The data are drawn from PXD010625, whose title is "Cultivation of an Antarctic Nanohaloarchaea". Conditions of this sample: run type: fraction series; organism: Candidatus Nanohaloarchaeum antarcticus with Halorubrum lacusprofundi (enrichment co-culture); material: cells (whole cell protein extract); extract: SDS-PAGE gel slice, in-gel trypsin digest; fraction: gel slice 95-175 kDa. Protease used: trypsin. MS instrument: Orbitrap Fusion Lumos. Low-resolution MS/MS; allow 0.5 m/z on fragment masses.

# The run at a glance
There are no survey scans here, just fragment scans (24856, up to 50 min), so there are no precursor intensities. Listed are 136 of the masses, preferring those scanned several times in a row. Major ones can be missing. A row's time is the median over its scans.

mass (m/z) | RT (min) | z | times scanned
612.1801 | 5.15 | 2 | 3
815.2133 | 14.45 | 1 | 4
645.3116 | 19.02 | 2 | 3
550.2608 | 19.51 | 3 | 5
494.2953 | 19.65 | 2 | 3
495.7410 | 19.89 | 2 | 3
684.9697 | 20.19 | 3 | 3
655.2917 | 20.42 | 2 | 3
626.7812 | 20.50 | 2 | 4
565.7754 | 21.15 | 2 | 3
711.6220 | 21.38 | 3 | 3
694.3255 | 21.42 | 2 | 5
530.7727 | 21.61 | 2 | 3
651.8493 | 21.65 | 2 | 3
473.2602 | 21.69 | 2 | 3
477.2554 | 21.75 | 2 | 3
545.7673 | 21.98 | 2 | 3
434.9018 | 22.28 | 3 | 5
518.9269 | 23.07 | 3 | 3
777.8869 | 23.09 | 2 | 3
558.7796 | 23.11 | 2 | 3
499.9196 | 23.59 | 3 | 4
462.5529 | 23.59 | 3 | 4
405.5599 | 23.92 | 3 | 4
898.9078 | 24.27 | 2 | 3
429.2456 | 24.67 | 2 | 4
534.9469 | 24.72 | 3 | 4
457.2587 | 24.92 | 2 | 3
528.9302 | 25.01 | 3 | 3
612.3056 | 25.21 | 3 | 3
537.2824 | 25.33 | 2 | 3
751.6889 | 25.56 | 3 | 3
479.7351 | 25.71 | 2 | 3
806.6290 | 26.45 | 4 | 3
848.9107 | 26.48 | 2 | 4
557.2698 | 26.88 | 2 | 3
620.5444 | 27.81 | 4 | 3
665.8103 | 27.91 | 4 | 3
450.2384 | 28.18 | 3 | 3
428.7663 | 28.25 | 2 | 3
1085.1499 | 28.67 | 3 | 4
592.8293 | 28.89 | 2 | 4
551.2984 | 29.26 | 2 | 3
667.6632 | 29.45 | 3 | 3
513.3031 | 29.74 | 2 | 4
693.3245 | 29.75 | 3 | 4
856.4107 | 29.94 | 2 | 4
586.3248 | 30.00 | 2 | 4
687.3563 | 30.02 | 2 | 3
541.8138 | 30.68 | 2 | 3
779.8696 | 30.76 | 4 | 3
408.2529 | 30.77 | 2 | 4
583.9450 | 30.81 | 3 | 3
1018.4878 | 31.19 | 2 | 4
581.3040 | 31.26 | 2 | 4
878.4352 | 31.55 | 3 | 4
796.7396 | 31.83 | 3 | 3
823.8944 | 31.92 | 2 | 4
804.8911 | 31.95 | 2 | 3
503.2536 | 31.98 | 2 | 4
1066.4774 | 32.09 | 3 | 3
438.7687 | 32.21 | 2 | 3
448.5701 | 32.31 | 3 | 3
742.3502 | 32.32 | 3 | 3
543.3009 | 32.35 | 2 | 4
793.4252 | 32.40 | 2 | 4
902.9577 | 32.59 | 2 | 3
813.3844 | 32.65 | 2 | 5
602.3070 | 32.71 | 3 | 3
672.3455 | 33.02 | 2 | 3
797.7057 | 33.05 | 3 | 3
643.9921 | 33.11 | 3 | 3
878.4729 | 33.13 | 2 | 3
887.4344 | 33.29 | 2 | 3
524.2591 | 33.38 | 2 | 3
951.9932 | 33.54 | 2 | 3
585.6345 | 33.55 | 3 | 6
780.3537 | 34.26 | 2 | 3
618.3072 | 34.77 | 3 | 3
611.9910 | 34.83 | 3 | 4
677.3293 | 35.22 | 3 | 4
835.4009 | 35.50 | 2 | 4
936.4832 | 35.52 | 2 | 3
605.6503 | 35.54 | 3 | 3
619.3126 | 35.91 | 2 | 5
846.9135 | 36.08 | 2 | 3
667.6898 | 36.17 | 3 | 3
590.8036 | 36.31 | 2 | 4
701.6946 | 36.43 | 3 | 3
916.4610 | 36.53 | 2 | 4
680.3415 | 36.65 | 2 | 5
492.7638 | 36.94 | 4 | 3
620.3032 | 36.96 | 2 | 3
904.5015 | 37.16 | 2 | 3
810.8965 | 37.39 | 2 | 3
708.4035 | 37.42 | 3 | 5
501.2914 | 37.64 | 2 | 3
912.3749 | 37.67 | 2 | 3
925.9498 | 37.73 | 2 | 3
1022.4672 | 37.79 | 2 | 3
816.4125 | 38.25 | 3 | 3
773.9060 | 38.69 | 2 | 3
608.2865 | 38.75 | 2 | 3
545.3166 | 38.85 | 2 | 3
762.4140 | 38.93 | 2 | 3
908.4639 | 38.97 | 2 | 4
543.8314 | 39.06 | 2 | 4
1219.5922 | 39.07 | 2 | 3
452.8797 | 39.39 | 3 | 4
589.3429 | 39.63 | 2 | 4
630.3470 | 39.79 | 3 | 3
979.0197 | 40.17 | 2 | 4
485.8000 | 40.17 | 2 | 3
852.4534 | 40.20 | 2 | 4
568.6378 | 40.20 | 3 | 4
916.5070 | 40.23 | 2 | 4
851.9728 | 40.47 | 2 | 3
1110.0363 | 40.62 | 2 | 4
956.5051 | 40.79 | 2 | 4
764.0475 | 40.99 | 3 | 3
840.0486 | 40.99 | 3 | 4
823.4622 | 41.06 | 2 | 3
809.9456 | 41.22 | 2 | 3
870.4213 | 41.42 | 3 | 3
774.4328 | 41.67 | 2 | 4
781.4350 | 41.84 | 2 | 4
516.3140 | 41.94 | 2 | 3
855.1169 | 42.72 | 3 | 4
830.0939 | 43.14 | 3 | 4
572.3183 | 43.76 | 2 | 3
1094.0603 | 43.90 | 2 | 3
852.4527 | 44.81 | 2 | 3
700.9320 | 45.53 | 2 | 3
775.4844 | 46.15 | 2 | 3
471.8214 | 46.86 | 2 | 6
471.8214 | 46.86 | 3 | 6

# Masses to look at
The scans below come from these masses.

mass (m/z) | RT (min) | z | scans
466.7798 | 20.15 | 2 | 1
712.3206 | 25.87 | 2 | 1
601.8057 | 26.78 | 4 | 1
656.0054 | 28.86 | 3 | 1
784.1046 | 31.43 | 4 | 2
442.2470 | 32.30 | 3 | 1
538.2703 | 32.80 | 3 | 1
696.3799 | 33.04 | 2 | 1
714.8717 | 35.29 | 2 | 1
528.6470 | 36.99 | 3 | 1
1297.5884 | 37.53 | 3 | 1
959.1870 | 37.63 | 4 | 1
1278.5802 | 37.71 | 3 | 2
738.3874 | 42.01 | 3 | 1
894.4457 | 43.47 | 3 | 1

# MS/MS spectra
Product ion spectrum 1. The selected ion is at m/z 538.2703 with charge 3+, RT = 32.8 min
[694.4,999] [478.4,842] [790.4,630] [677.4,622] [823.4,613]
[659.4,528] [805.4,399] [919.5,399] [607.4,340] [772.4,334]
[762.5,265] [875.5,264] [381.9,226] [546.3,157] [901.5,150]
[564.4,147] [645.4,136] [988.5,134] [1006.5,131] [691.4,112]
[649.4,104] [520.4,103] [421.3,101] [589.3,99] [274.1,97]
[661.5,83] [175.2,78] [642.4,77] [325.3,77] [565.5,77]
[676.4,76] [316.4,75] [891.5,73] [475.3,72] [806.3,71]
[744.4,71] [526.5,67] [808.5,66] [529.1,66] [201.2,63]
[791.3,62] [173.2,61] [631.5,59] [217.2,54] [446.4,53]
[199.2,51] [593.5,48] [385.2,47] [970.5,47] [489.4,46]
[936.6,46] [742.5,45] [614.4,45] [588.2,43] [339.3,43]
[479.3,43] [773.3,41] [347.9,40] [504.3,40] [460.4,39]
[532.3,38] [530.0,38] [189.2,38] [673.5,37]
Assignment: no confident match

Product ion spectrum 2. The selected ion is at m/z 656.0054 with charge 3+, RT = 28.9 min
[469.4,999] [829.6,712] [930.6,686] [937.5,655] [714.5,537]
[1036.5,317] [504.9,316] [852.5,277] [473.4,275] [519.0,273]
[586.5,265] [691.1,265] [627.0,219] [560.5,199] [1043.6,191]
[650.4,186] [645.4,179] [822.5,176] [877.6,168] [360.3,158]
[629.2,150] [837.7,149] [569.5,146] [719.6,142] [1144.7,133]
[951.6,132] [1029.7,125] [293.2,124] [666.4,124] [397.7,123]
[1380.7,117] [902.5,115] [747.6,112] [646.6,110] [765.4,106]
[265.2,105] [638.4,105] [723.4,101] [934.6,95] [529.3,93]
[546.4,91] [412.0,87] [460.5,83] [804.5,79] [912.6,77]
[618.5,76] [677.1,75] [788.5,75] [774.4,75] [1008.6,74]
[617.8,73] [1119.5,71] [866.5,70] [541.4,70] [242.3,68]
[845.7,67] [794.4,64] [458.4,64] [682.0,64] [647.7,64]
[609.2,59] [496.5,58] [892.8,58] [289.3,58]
Assignment: YEVHHGVDVTDGAIIAAAK (99%)
Fragment matches:
- 265.2: a2 or b4++
- 289.3: y3
- 293.2: b2
- 360.3: y4
- 412.0: b7++
- 469.4: b8++
- 473.4: y5
- 519.0: b9++
- 529.3: b4
- 560.5: b10-H2O++
- 569.5: b10++
- 586.5: y6
- 617.8: b11-H2O++
- 627.0: b11++
- 638.4: a5
- 650.4: parent-H2O+++
- 666.4: b5
- 682.0: b13-H2O++
- 691.1: b13++
- 714.5: y8
- 719.6: y15++
- 723.4: b6
- 747.6: b14++
- 794.4: a7
- 822.5: b7
- 829.6: y9
- 837.7: y17++
- 912.6: y10-H2O
- 930.6: y10
- 937.5: b8
- 1029.7: y11
- 1036.5: b9
- 1119.5: b10-H2O
- 1144.7: y12
- 1380.7: b13

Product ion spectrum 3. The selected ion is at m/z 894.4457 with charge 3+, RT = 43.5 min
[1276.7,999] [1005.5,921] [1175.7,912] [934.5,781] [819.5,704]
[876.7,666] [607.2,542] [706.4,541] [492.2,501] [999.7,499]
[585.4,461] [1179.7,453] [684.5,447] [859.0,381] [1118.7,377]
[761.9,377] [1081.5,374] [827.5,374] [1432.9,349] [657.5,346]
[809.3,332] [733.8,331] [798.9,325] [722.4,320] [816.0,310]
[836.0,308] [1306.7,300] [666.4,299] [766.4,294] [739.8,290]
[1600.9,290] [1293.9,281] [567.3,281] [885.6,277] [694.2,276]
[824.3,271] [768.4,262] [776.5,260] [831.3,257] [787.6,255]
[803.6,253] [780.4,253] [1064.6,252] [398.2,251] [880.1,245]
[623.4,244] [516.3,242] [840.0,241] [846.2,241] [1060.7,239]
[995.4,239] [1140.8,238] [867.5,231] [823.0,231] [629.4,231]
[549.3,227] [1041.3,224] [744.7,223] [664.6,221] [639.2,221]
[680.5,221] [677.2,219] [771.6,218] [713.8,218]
Assignment: EWGLVVPEGNPAGVTGLADLVDGEMR (99%)
Fragment matches:
- 492.2: y4
- 585.4: b5
- 607.2: y5
- 639.2: y12++
- 666.4: b6-H2O
- 684.5: b6
- 706.4: y6
- 819.5: y7
- 934.5: y8
- 999.7: y20++
- 1005.5: y9
- 1064.6: b10-NH3
- 1081.5: b10
- 1118.7: y10
- 1175.7: y11
- 1179.7: b24-H2O++
- 1276.7: y12
- 1306.7: b13
- 1432.9: y14
- 1600.9: y16

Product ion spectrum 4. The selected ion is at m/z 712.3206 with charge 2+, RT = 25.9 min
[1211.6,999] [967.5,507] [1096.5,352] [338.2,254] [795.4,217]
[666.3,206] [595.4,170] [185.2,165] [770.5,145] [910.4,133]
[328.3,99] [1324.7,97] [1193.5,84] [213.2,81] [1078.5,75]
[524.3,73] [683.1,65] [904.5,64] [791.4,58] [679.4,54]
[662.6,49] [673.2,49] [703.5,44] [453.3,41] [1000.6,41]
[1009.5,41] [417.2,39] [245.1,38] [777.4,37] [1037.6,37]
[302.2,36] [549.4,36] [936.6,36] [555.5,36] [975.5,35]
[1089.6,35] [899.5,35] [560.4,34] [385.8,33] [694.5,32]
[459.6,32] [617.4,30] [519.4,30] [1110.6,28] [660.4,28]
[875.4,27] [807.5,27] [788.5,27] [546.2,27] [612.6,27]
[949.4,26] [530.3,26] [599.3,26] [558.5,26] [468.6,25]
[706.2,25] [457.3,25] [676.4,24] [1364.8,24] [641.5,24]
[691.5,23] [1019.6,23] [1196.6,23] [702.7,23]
Assignment: VLDEGDEAAADYR (99%)
Fragment matches:
- 185.2: a2
- 213.2: b2
- 328.3: b3
- 338.2: y2
- 453.3: y3
- 457.3: b4
- 524.3: y4
- 595.4: y5
- 666.3: y6
- 703.5: parent-H2O++
- 777.4: y7-H2O
- 795.4: y7
- 910.4: y8
- 949.4: y9-H2O
- 967.5: y9
- 1078.5: y10-H2O
- 1096.5: y10
- 1193.5: y11-H2O
- 1211.6: y11
- 1324.7: y12

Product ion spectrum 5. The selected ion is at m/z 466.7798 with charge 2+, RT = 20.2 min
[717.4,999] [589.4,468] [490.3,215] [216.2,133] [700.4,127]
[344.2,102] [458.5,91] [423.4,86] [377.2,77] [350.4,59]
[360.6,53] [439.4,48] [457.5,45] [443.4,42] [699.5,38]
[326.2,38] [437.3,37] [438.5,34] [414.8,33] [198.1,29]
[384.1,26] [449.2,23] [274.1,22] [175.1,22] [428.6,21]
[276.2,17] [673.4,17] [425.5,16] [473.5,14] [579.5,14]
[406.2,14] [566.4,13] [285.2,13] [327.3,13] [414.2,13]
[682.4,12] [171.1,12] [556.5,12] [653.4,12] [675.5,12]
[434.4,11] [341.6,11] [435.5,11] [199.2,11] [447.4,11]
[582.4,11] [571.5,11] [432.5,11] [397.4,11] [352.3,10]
Assignment: SKQVLTTR (99%)
Fragment matches:
- 175.1: y1
- 198.1: b2-H2O
- 216.2: b2
- 326.2: b3-H2O
- 344.2: b3
- 377.2: y3
- 423.4: y7++
- 443.4: b4
- 490.3: y4
- 589.4: y5
- 699.5: y6-H2O
- 700.4: y6-NH3
- 717.4: y6

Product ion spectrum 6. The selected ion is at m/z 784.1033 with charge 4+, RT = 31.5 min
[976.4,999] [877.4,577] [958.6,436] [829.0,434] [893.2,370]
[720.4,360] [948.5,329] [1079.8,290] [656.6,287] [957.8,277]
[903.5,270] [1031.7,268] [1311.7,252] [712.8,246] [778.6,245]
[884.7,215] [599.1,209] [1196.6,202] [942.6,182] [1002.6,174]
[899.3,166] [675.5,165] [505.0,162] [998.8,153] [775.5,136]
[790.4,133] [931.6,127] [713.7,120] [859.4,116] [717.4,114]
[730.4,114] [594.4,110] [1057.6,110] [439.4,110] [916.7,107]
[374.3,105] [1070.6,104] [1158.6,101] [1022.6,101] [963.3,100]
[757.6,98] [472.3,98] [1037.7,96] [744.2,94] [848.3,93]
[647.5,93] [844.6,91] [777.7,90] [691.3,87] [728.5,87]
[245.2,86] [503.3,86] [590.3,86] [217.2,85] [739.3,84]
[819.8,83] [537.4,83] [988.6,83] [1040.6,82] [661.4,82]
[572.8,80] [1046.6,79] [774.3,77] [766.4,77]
Assignment: C[+57.0215]YEHTGEVPFEETMINGHVLDENREK (99%)
Fragment matches:
- 439.4: b7++
- 537.4: b9++
- 590.3: b4
- 599.1: y10++
- 675.5: y5 or b11++
- 691.3: b5
- 720.4: y18+++
- 730.4: b6-H2O
- 790.4: y6
- 859.4: b7-H2O
- 877.4: b7
- 893.2: y15++
- 903.5: y7
- 948.5: y16-H2O++ or a8
- 957.8: y16++
- 976.4: b8
- 1002.6: y8
- 1057.6: b18-H2O++
- 1079.8: y18++
- 1196.6: y10

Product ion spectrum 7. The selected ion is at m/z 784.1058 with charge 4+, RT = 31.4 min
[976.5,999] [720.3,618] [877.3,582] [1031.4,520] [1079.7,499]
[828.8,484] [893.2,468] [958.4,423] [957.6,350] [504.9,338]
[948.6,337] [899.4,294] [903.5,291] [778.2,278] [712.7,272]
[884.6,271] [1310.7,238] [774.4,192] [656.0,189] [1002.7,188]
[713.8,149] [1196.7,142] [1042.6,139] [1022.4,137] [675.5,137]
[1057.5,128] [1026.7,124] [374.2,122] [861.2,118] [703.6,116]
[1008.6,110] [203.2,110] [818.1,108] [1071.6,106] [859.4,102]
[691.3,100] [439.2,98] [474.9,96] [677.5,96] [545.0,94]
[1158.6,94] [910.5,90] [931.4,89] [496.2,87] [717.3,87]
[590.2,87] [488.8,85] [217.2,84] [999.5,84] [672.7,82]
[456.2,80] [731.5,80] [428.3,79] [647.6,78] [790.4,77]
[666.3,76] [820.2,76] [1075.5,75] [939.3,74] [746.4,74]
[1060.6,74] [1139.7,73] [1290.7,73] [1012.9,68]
Same precursor as scan 6 and at about the same time. Shared peaks include scan 6's b8, y7, y8, y10, y15++, y16++, y18++ and y18+++.
Assignment: C[+57.0215]YEHTGEVPFEETMINGHVLDENREK (99%)
Fragment matches:
- 439.2: b7++
- 488.8: b8++
- 590.2: b4
- 656.0: y11++
- 675.5: y5
- 691.3: b5
- 712.7: y12++
- 720.3: y18+++
- 778.2: y13++
- 828.8: y14++
- 859.4: b7-H2O
- 877.3: b7
- 893.2: y15++
- 903.5: y7
- 948.6: y16-H2O++ or a8
- 957.6: y16++
- 958.4: b8-H2O
- 976.5: b8
- 1002.7: y8
- 1031.4: y17++
- 1057.5: b18-H2O++
- 1079.7: y18++
- 1139.7: y9
- 1196.7: y10
- 1310.7: y11

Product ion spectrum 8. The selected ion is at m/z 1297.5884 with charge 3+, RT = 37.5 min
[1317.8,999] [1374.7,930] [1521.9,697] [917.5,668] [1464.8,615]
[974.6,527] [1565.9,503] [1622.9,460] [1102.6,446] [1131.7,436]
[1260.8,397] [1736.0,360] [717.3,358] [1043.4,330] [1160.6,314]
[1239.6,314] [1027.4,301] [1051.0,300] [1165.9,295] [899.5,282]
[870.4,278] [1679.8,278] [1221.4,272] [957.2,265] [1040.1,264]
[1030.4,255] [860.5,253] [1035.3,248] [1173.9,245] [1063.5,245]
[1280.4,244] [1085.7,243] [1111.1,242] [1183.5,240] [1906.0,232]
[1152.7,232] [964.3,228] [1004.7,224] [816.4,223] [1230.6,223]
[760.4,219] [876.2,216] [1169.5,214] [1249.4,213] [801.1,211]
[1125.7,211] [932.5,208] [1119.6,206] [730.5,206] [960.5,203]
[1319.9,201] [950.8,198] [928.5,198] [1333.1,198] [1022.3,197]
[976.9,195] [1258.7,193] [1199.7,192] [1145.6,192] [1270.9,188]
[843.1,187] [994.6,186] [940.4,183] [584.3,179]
Assignment: ADLDTEDTGSYAGPDDAQYGILTFGSQQGTVE[+57.0215]EAVGR (20%) / ADLDTEDTGSYAGPDDAQYGILTFGSQQGTVEE[+57.0215]AVGR (20%) / anything else (60%)
The doubt is over which residue is modified.
Fragment matches (best match):
- 717.3: y6
- 760.4: b7
- 816.4: y7
- 899.5: y8-H2O
- 917.5: y8
- 974.6: y9
- 1022.3: b20++
- 1035.3: y19++
- 1102.6: y10
- 1125.7: y21-H2O++
- 1230.6: y11
- 1239.6: b12
- 1317.8: y12
- 1374.7: y13
- 1521.9: y14
- 1622.9: y15
- 1736.0: y16
- 1906.0: y18

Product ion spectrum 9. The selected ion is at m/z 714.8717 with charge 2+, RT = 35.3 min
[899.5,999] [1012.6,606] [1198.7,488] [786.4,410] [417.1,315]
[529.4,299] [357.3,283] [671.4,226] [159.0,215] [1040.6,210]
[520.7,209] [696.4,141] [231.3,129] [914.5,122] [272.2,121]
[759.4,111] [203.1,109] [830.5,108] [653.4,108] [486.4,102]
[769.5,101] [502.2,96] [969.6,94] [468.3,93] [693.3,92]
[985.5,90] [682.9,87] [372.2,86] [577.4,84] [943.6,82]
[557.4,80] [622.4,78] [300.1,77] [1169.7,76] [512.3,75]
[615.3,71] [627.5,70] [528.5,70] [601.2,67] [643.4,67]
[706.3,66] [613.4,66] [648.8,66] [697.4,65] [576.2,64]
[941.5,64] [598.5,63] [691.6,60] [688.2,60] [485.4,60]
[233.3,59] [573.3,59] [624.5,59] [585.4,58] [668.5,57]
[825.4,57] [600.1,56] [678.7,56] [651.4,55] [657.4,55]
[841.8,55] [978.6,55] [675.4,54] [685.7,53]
Assignment: TEWILDNAEPLK (99%)
Fragment matches:
- 159.0: imm. W
- 203.1: a2
- 231.3: b2
- 357.3: y3
- 417.1: b3
- 468.3: y4-H2O
- 486.4: y4
- 502.2: a4
- 512.3: b4-H2O
- 557.4: y5
- 600.1: y10++
- 643.4: b5
- 653.4: y6-H2O
- 671.4: y6
- 769.5: y7-NH3
- 786.4: y7
- 899.5: y8
- 943.6: b8
- 1012.6: y9
- 1169.7: b10
- 1198.7: y10

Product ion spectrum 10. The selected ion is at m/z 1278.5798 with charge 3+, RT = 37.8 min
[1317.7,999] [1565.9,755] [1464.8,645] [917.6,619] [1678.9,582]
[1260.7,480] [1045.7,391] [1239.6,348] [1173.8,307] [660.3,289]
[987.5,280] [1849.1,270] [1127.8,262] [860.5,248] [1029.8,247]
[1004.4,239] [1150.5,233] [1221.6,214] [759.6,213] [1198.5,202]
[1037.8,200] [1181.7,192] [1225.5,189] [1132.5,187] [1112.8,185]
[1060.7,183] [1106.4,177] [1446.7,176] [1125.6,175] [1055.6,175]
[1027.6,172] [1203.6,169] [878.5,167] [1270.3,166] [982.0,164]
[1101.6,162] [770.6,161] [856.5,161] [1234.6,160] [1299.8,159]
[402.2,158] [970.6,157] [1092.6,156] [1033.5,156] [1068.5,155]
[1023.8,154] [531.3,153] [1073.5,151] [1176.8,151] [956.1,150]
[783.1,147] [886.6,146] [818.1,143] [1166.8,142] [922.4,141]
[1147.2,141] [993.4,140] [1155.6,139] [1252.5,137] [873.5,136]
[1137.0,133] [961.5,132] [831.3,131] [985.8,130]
Assignment: ADLDTEDTGSYAGPDDAQYGILTFGSQQGTVEEAVGR (90%)
Fragment matches:
- 402.2: y4
- 531.3: y5
- 660.3: y6
- 759.6: y7
- 860.5: y8
- 917.6: y9
- 987.5: b10-H2O
- 993.4: b19++
- 1027.6: y10-H2O
- 1045.7: y10
- 1106.4: y21++
- 1150.5: b11-H2O
- 1173.8: y11
- 1176.8: b23-H2O++
- 1239.6: b12
- 1260.7: y12
- 1299.8: y13-H2O
- 1317.7: y13
- 1464.8: y14
- 1565.9: y15
- 1678.9: y16
- 1849.1: y18

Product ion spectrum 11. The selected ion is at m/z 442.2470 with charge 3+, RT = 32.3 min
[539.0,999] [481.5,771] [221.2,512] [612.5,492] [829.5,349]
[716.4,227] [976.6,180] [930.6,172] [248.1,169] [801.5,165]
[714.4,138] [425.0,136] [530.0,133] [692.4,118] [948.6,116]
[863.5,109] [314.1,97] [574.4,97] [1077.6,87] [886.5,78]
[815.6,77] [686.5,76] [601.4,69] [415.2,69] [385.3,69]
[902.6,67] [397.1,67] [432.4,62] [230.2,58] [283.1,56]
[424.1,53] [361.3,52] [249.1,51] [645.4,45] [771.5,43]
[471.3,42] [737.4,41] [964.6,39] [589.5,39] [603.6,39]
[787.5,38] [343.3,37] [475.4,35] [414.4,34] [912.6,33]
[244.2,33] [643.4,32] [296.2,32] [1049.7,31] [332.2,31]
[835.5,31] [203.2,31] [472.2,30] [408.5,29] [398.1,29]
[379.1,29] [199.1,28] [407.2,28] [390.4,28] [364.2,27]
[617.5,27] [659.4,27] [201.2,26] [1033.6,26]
Assignment: TFDLRPYALTK (99%)
Fragment matches:
- 221.2: a2
- 248.1: y2
- 343.3: y3-H2O
- 361.3: y3
- 364.2: b3
- 425.0: y7++
- 432.4: y4
- 481.5: y8++
- 539.0: y9++
- 612.5: y10++
- 692.4: y6
- 964.6: b8
- 1077.6: b9

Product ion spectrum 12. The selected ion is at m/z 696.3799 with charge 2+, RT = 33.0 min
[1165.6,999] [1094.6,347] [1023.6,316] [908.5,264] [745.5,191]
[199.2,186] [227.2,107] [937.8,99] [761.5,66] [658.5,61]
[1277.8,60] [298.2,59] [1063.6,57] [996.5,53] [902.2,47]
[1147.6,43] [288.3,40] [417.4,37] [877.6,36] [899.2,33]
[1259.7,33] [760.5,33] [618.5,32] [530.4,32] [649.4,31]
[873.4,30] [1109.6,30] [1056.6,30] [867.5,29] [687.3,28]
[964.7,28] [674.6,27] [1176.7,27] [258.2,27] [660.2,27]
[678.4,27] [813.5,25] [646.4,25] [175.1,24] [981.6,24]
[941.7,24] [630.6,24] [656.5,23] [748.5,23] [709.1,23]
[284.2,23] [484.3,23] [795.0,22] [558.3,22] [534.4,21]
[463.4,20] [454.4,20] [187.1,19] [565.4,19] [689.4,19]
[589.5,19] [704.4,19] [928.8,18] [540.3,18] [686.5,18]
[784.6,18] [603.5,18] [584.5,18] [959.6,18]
Assignment: LIAADYSQIELR (99%)
Fragment matches:
- 175.1: y1
- 199.2: a2
- 227.2: b2
- 288.3: y2
- 298.2: b3
- 417.4: y3
- 484.3: b5
- 530.4: y4
- 658.5: y5
- 745.5: y6
- 908.5: y7
- 1023.6: y8
- 1094.6: y9
- 1147.6: y10-H2O
- 1165.6: y10

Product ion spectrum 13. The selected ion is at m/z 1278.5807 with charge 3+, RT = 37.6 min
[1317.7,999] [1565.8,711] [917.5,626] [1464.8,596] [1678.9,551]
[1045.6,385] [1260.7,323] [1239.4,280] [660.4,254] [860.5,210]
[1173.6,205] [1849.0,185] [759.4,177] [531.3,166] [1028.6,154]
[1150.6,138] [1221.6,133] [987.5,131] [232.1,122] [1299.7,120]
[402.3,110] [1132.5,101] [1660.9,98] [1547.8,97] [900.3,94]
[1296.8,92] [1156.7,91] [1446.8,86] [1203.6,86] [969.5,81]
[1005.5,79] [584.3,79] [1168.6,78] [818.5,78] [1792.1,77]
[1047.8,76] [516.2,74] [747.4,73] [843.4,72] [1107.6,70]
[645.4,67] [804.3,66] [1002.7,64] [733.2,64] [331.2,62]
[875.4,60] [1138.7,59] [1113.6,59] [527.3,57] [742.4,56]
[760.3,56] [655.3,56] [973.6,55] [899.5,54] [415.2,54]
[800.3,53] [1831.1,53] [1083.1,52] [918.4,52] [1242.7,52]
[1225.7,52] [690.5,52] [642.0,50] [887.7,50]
The same precursor as scan 10 and at about the same time. Shared peaks include scan 10's y10, y11, y12, y13, y14, y15, y16 and y18.
Assignment: ADLDTEDTGSYAGPDDAQYGILTFGSQQGTVEEAVGR (99%)
Fragment matches:
- 232.1: y2
- 331.2: y3
- 402.3: y4
- 415.2: b4
- 516.2: b5
- 531.3: y5
- 645.4: b6
- 660.4: y6
- 759.4: y7
- 860.5: y8
- 899.5: y9-H2O
- 917.5: y9
- 918.4: b9
- 987.5: b10-H2O
- 1005.5: b10
- 1028.6: y10-NH3
- 1045.6: y10
- 1150.6: b11-H2O
- 1168.6: b11
- 1173.6: y11
- 1221.6: b12-H2O or y23++
- 1239.4: b12
- 1242.7: y12-H2O
- 1260.7: y12
- 1299.7: y13-H2O
- 1317.7: y13
- 1446.8: y14-H2O
- 1464.8: y14
- 1547.8: y15-H2O
- 1565.8: y15
- 1660.9: y16-H2O
- 1678.9: y16
- 1792.1: y17
- 1831.1: y18-H2O
- 1849.0: y18

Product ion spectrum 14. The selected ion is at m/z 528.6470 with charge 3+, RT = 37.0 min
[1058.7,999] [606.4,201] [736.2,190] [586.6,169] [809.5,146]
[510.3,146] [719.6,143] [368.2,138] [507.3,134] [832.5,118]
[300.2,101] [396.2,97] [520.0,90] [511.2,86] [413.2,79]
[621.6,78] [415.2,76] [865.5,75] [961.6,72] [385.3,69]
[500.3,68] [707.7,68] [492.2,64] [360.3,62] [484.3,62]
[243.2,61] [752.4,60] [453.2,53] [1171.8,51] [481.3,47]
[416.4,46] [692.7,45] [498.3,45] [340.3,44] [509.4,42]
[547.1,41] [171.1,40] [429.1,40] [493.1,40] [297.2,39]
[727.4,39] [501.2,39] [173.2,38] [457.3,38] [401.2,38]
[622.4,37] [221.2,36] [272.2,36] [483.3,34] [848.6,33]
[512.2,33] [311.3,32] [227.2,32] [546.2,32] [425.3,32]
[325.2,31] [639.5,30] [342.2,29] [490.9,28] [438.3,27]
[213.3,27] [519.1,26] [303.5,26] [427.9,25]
Assignment: LGGNALPELIVFGKR (99%)
Fragment matches:
- 171.1: b2
- 325.2: b4-NH3
- 342.2: b4
- 360.3: y3
- 396.2: b5-NH3
- 413.2: b5
- 507.3: y4
- 509.4: b6-NH3
- 586.6: y10++
- 606.4: y5
- 707.7: y13++
- 719.6: y6
- 736.2: y14++
- 752.4: b8
- 832.5: y7
- 865.5: b9
- 961.6: y8
- 1058.7: y9
- 1171.8: y10

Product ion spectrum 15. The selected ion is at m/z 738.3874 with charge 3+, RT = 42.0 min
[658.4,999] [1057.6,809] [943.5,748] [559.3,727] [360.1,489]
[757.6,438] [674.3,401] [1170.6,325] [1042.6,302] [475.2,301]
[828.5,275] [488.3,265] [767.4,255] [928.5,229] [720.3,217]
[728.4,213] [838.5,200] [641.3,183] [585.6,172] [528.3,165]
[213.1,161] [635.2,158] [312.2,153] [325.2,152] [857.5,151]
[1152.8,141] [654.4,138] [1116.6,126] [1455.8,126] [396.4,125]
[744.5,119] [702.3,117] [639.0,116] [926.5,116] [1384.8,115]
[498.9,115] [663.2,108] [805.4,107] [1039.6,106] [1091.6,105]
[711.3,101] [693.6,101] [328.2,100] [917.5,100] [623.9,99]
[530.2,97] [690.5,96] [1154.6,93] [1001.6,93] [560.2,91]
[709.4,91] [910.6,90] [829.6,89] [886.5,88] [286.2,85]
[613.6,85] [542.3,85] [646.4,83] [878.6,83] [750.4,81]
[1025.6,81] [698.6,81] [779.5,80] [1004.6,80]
Assignment: LLDGELSEAEIVDAVVANAQR at M+1 (99%)
Fragment matches:
- 286.2: y2-NH3
- 488.3: y4
- 528.3: b5
- 559.3: y5
- 560.2: y5 isotope
- 641.3: b6 or y6-NH3
- 658.4: y6
- 728.4: b7
- 757.6: y7
- 828.5: y8
- 829.6: y8 isotope
- 857.5: b8
- 910.6: b9-H2O
- 926.5: y9-NH3
- 928.5: b9
- 943.5: y9
- 1025.6: y10-NH3
- 1039.6: b10-H2O
- 1042.6: y10
- 1057.6: b10
- 1170.6: b11
- 1384.8: b13
- 1455.8: b14

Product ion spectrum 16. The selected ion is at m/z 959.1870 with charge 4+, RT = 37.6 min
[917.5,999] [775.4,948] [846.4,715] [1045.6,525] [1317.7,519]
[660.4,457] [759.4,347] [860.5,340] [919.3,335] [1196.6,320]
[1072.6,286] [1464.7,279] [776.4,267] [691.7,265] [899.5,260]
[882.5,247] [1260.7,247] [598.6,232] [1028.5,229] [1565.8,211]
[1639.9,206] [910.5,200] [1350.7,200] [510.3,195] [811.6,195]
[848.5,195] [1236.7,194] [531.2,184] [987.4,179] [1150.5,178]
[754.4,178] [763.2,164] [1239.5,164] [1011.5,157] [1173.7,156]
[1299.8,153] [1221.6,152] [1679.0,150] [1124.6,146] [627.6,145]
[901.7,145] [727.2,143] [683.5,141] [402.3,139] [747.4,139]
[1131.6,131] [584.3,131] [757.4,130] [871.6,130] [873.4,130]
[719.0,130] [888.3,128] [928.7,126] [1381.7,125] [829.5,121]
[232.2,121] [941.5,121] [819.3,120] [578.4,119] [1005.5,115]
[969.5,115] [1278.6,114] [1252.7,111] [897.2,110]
The same neutral mass as scan 10, in a different charge state and at about the same time. Recurring here: that scan's y9, y10, y11, y12, y13, y14, y15 and y16.
Assignment: ADLDTEDTGSYAGPDDAQYGILTFGSQQGTVEEAVGR (90%)
Fragment matches:
- 232.2: y2
- 402.3: y4
- 531.2: y5
- 660.4: y6
- 759.4: y7
- 860.5: y8
- 899.5: y9-H2O
- 917.5: y9
- 987.4: b10-H2O
- 1005.5: b10
- 1028.5: y10-NH3
- 1045.6: y10
- 1150.5: b11-H2O
- 1173.7: y11
- 1239.5: b12
- 1260.7: y12
- 1278.6: b13-H2O or b25-H2O++
- 1317.7: y13
- 1464.7: y14
- 1565.8: y15
- 1679.0: y16

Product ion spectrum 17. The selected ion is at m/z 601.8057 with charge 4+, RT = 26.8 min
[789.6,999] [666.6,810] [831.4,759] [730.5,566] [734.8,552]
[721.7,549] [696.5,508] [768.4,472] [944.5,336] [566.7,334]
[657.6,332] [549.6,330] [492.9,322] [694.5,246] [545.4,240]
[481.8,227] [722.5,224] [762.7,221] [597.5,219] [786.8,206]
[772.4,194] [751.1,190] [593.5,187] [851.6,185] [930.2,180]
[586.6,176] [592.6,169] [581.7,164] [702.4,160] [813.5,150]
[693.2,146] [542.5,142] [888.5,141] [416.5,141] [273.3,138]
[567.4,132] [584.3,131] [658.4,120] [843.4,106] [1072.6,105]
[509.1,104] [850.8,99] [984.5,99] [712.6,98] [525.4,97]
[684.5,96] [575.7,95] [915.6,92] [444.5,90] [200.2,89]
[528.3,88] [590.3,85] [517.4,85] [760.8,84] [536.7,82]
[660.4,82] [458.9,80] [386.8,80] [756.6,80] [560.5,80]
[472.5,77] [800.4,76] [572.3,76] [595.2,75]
Assignment: no peptide assigned

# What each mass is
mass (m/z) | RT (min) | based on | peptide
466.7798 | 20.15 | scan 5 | SKQVLTTR
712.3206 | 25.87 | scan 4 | VLDEGDEAAADYR
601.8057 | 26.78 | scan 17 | unknown
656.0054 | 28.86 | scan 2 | YEVHHGVDVTDGAIIAAAK
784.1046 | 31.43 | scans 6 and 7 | C[+57.0215]YEHTGEVPFEETMINGHVLDENREK
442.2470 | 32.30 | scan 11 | TFDLRPYALTK
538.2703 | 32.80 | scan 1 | unknown
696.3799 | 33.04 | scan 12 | LIAADYSQIELR
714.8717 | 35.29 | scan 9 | TEWILDNAEPLK
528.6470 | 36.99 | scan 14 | LGGNALPELIVFGKR
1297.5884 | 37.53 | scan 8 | ADLDTEDTGSYAGPDDAQYGILTFGSQQGTVE[+57.0215]EAVGR (only a guess)
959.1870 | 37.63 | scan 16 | ADLDTEDTGSYAGPDDAQYGILTFGSQQGTVEEAVGR
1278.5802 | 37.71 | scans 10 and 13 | ADLDTEDTGSYAGPDDAQYGILTFGSQQGTVEEAVGR
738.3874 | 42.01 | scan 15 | LLDGELSEAEIVDAVVANAQR at M+1
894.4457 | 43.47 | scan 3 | EWGLVVPEGNPAGVTGLADLVDGEMR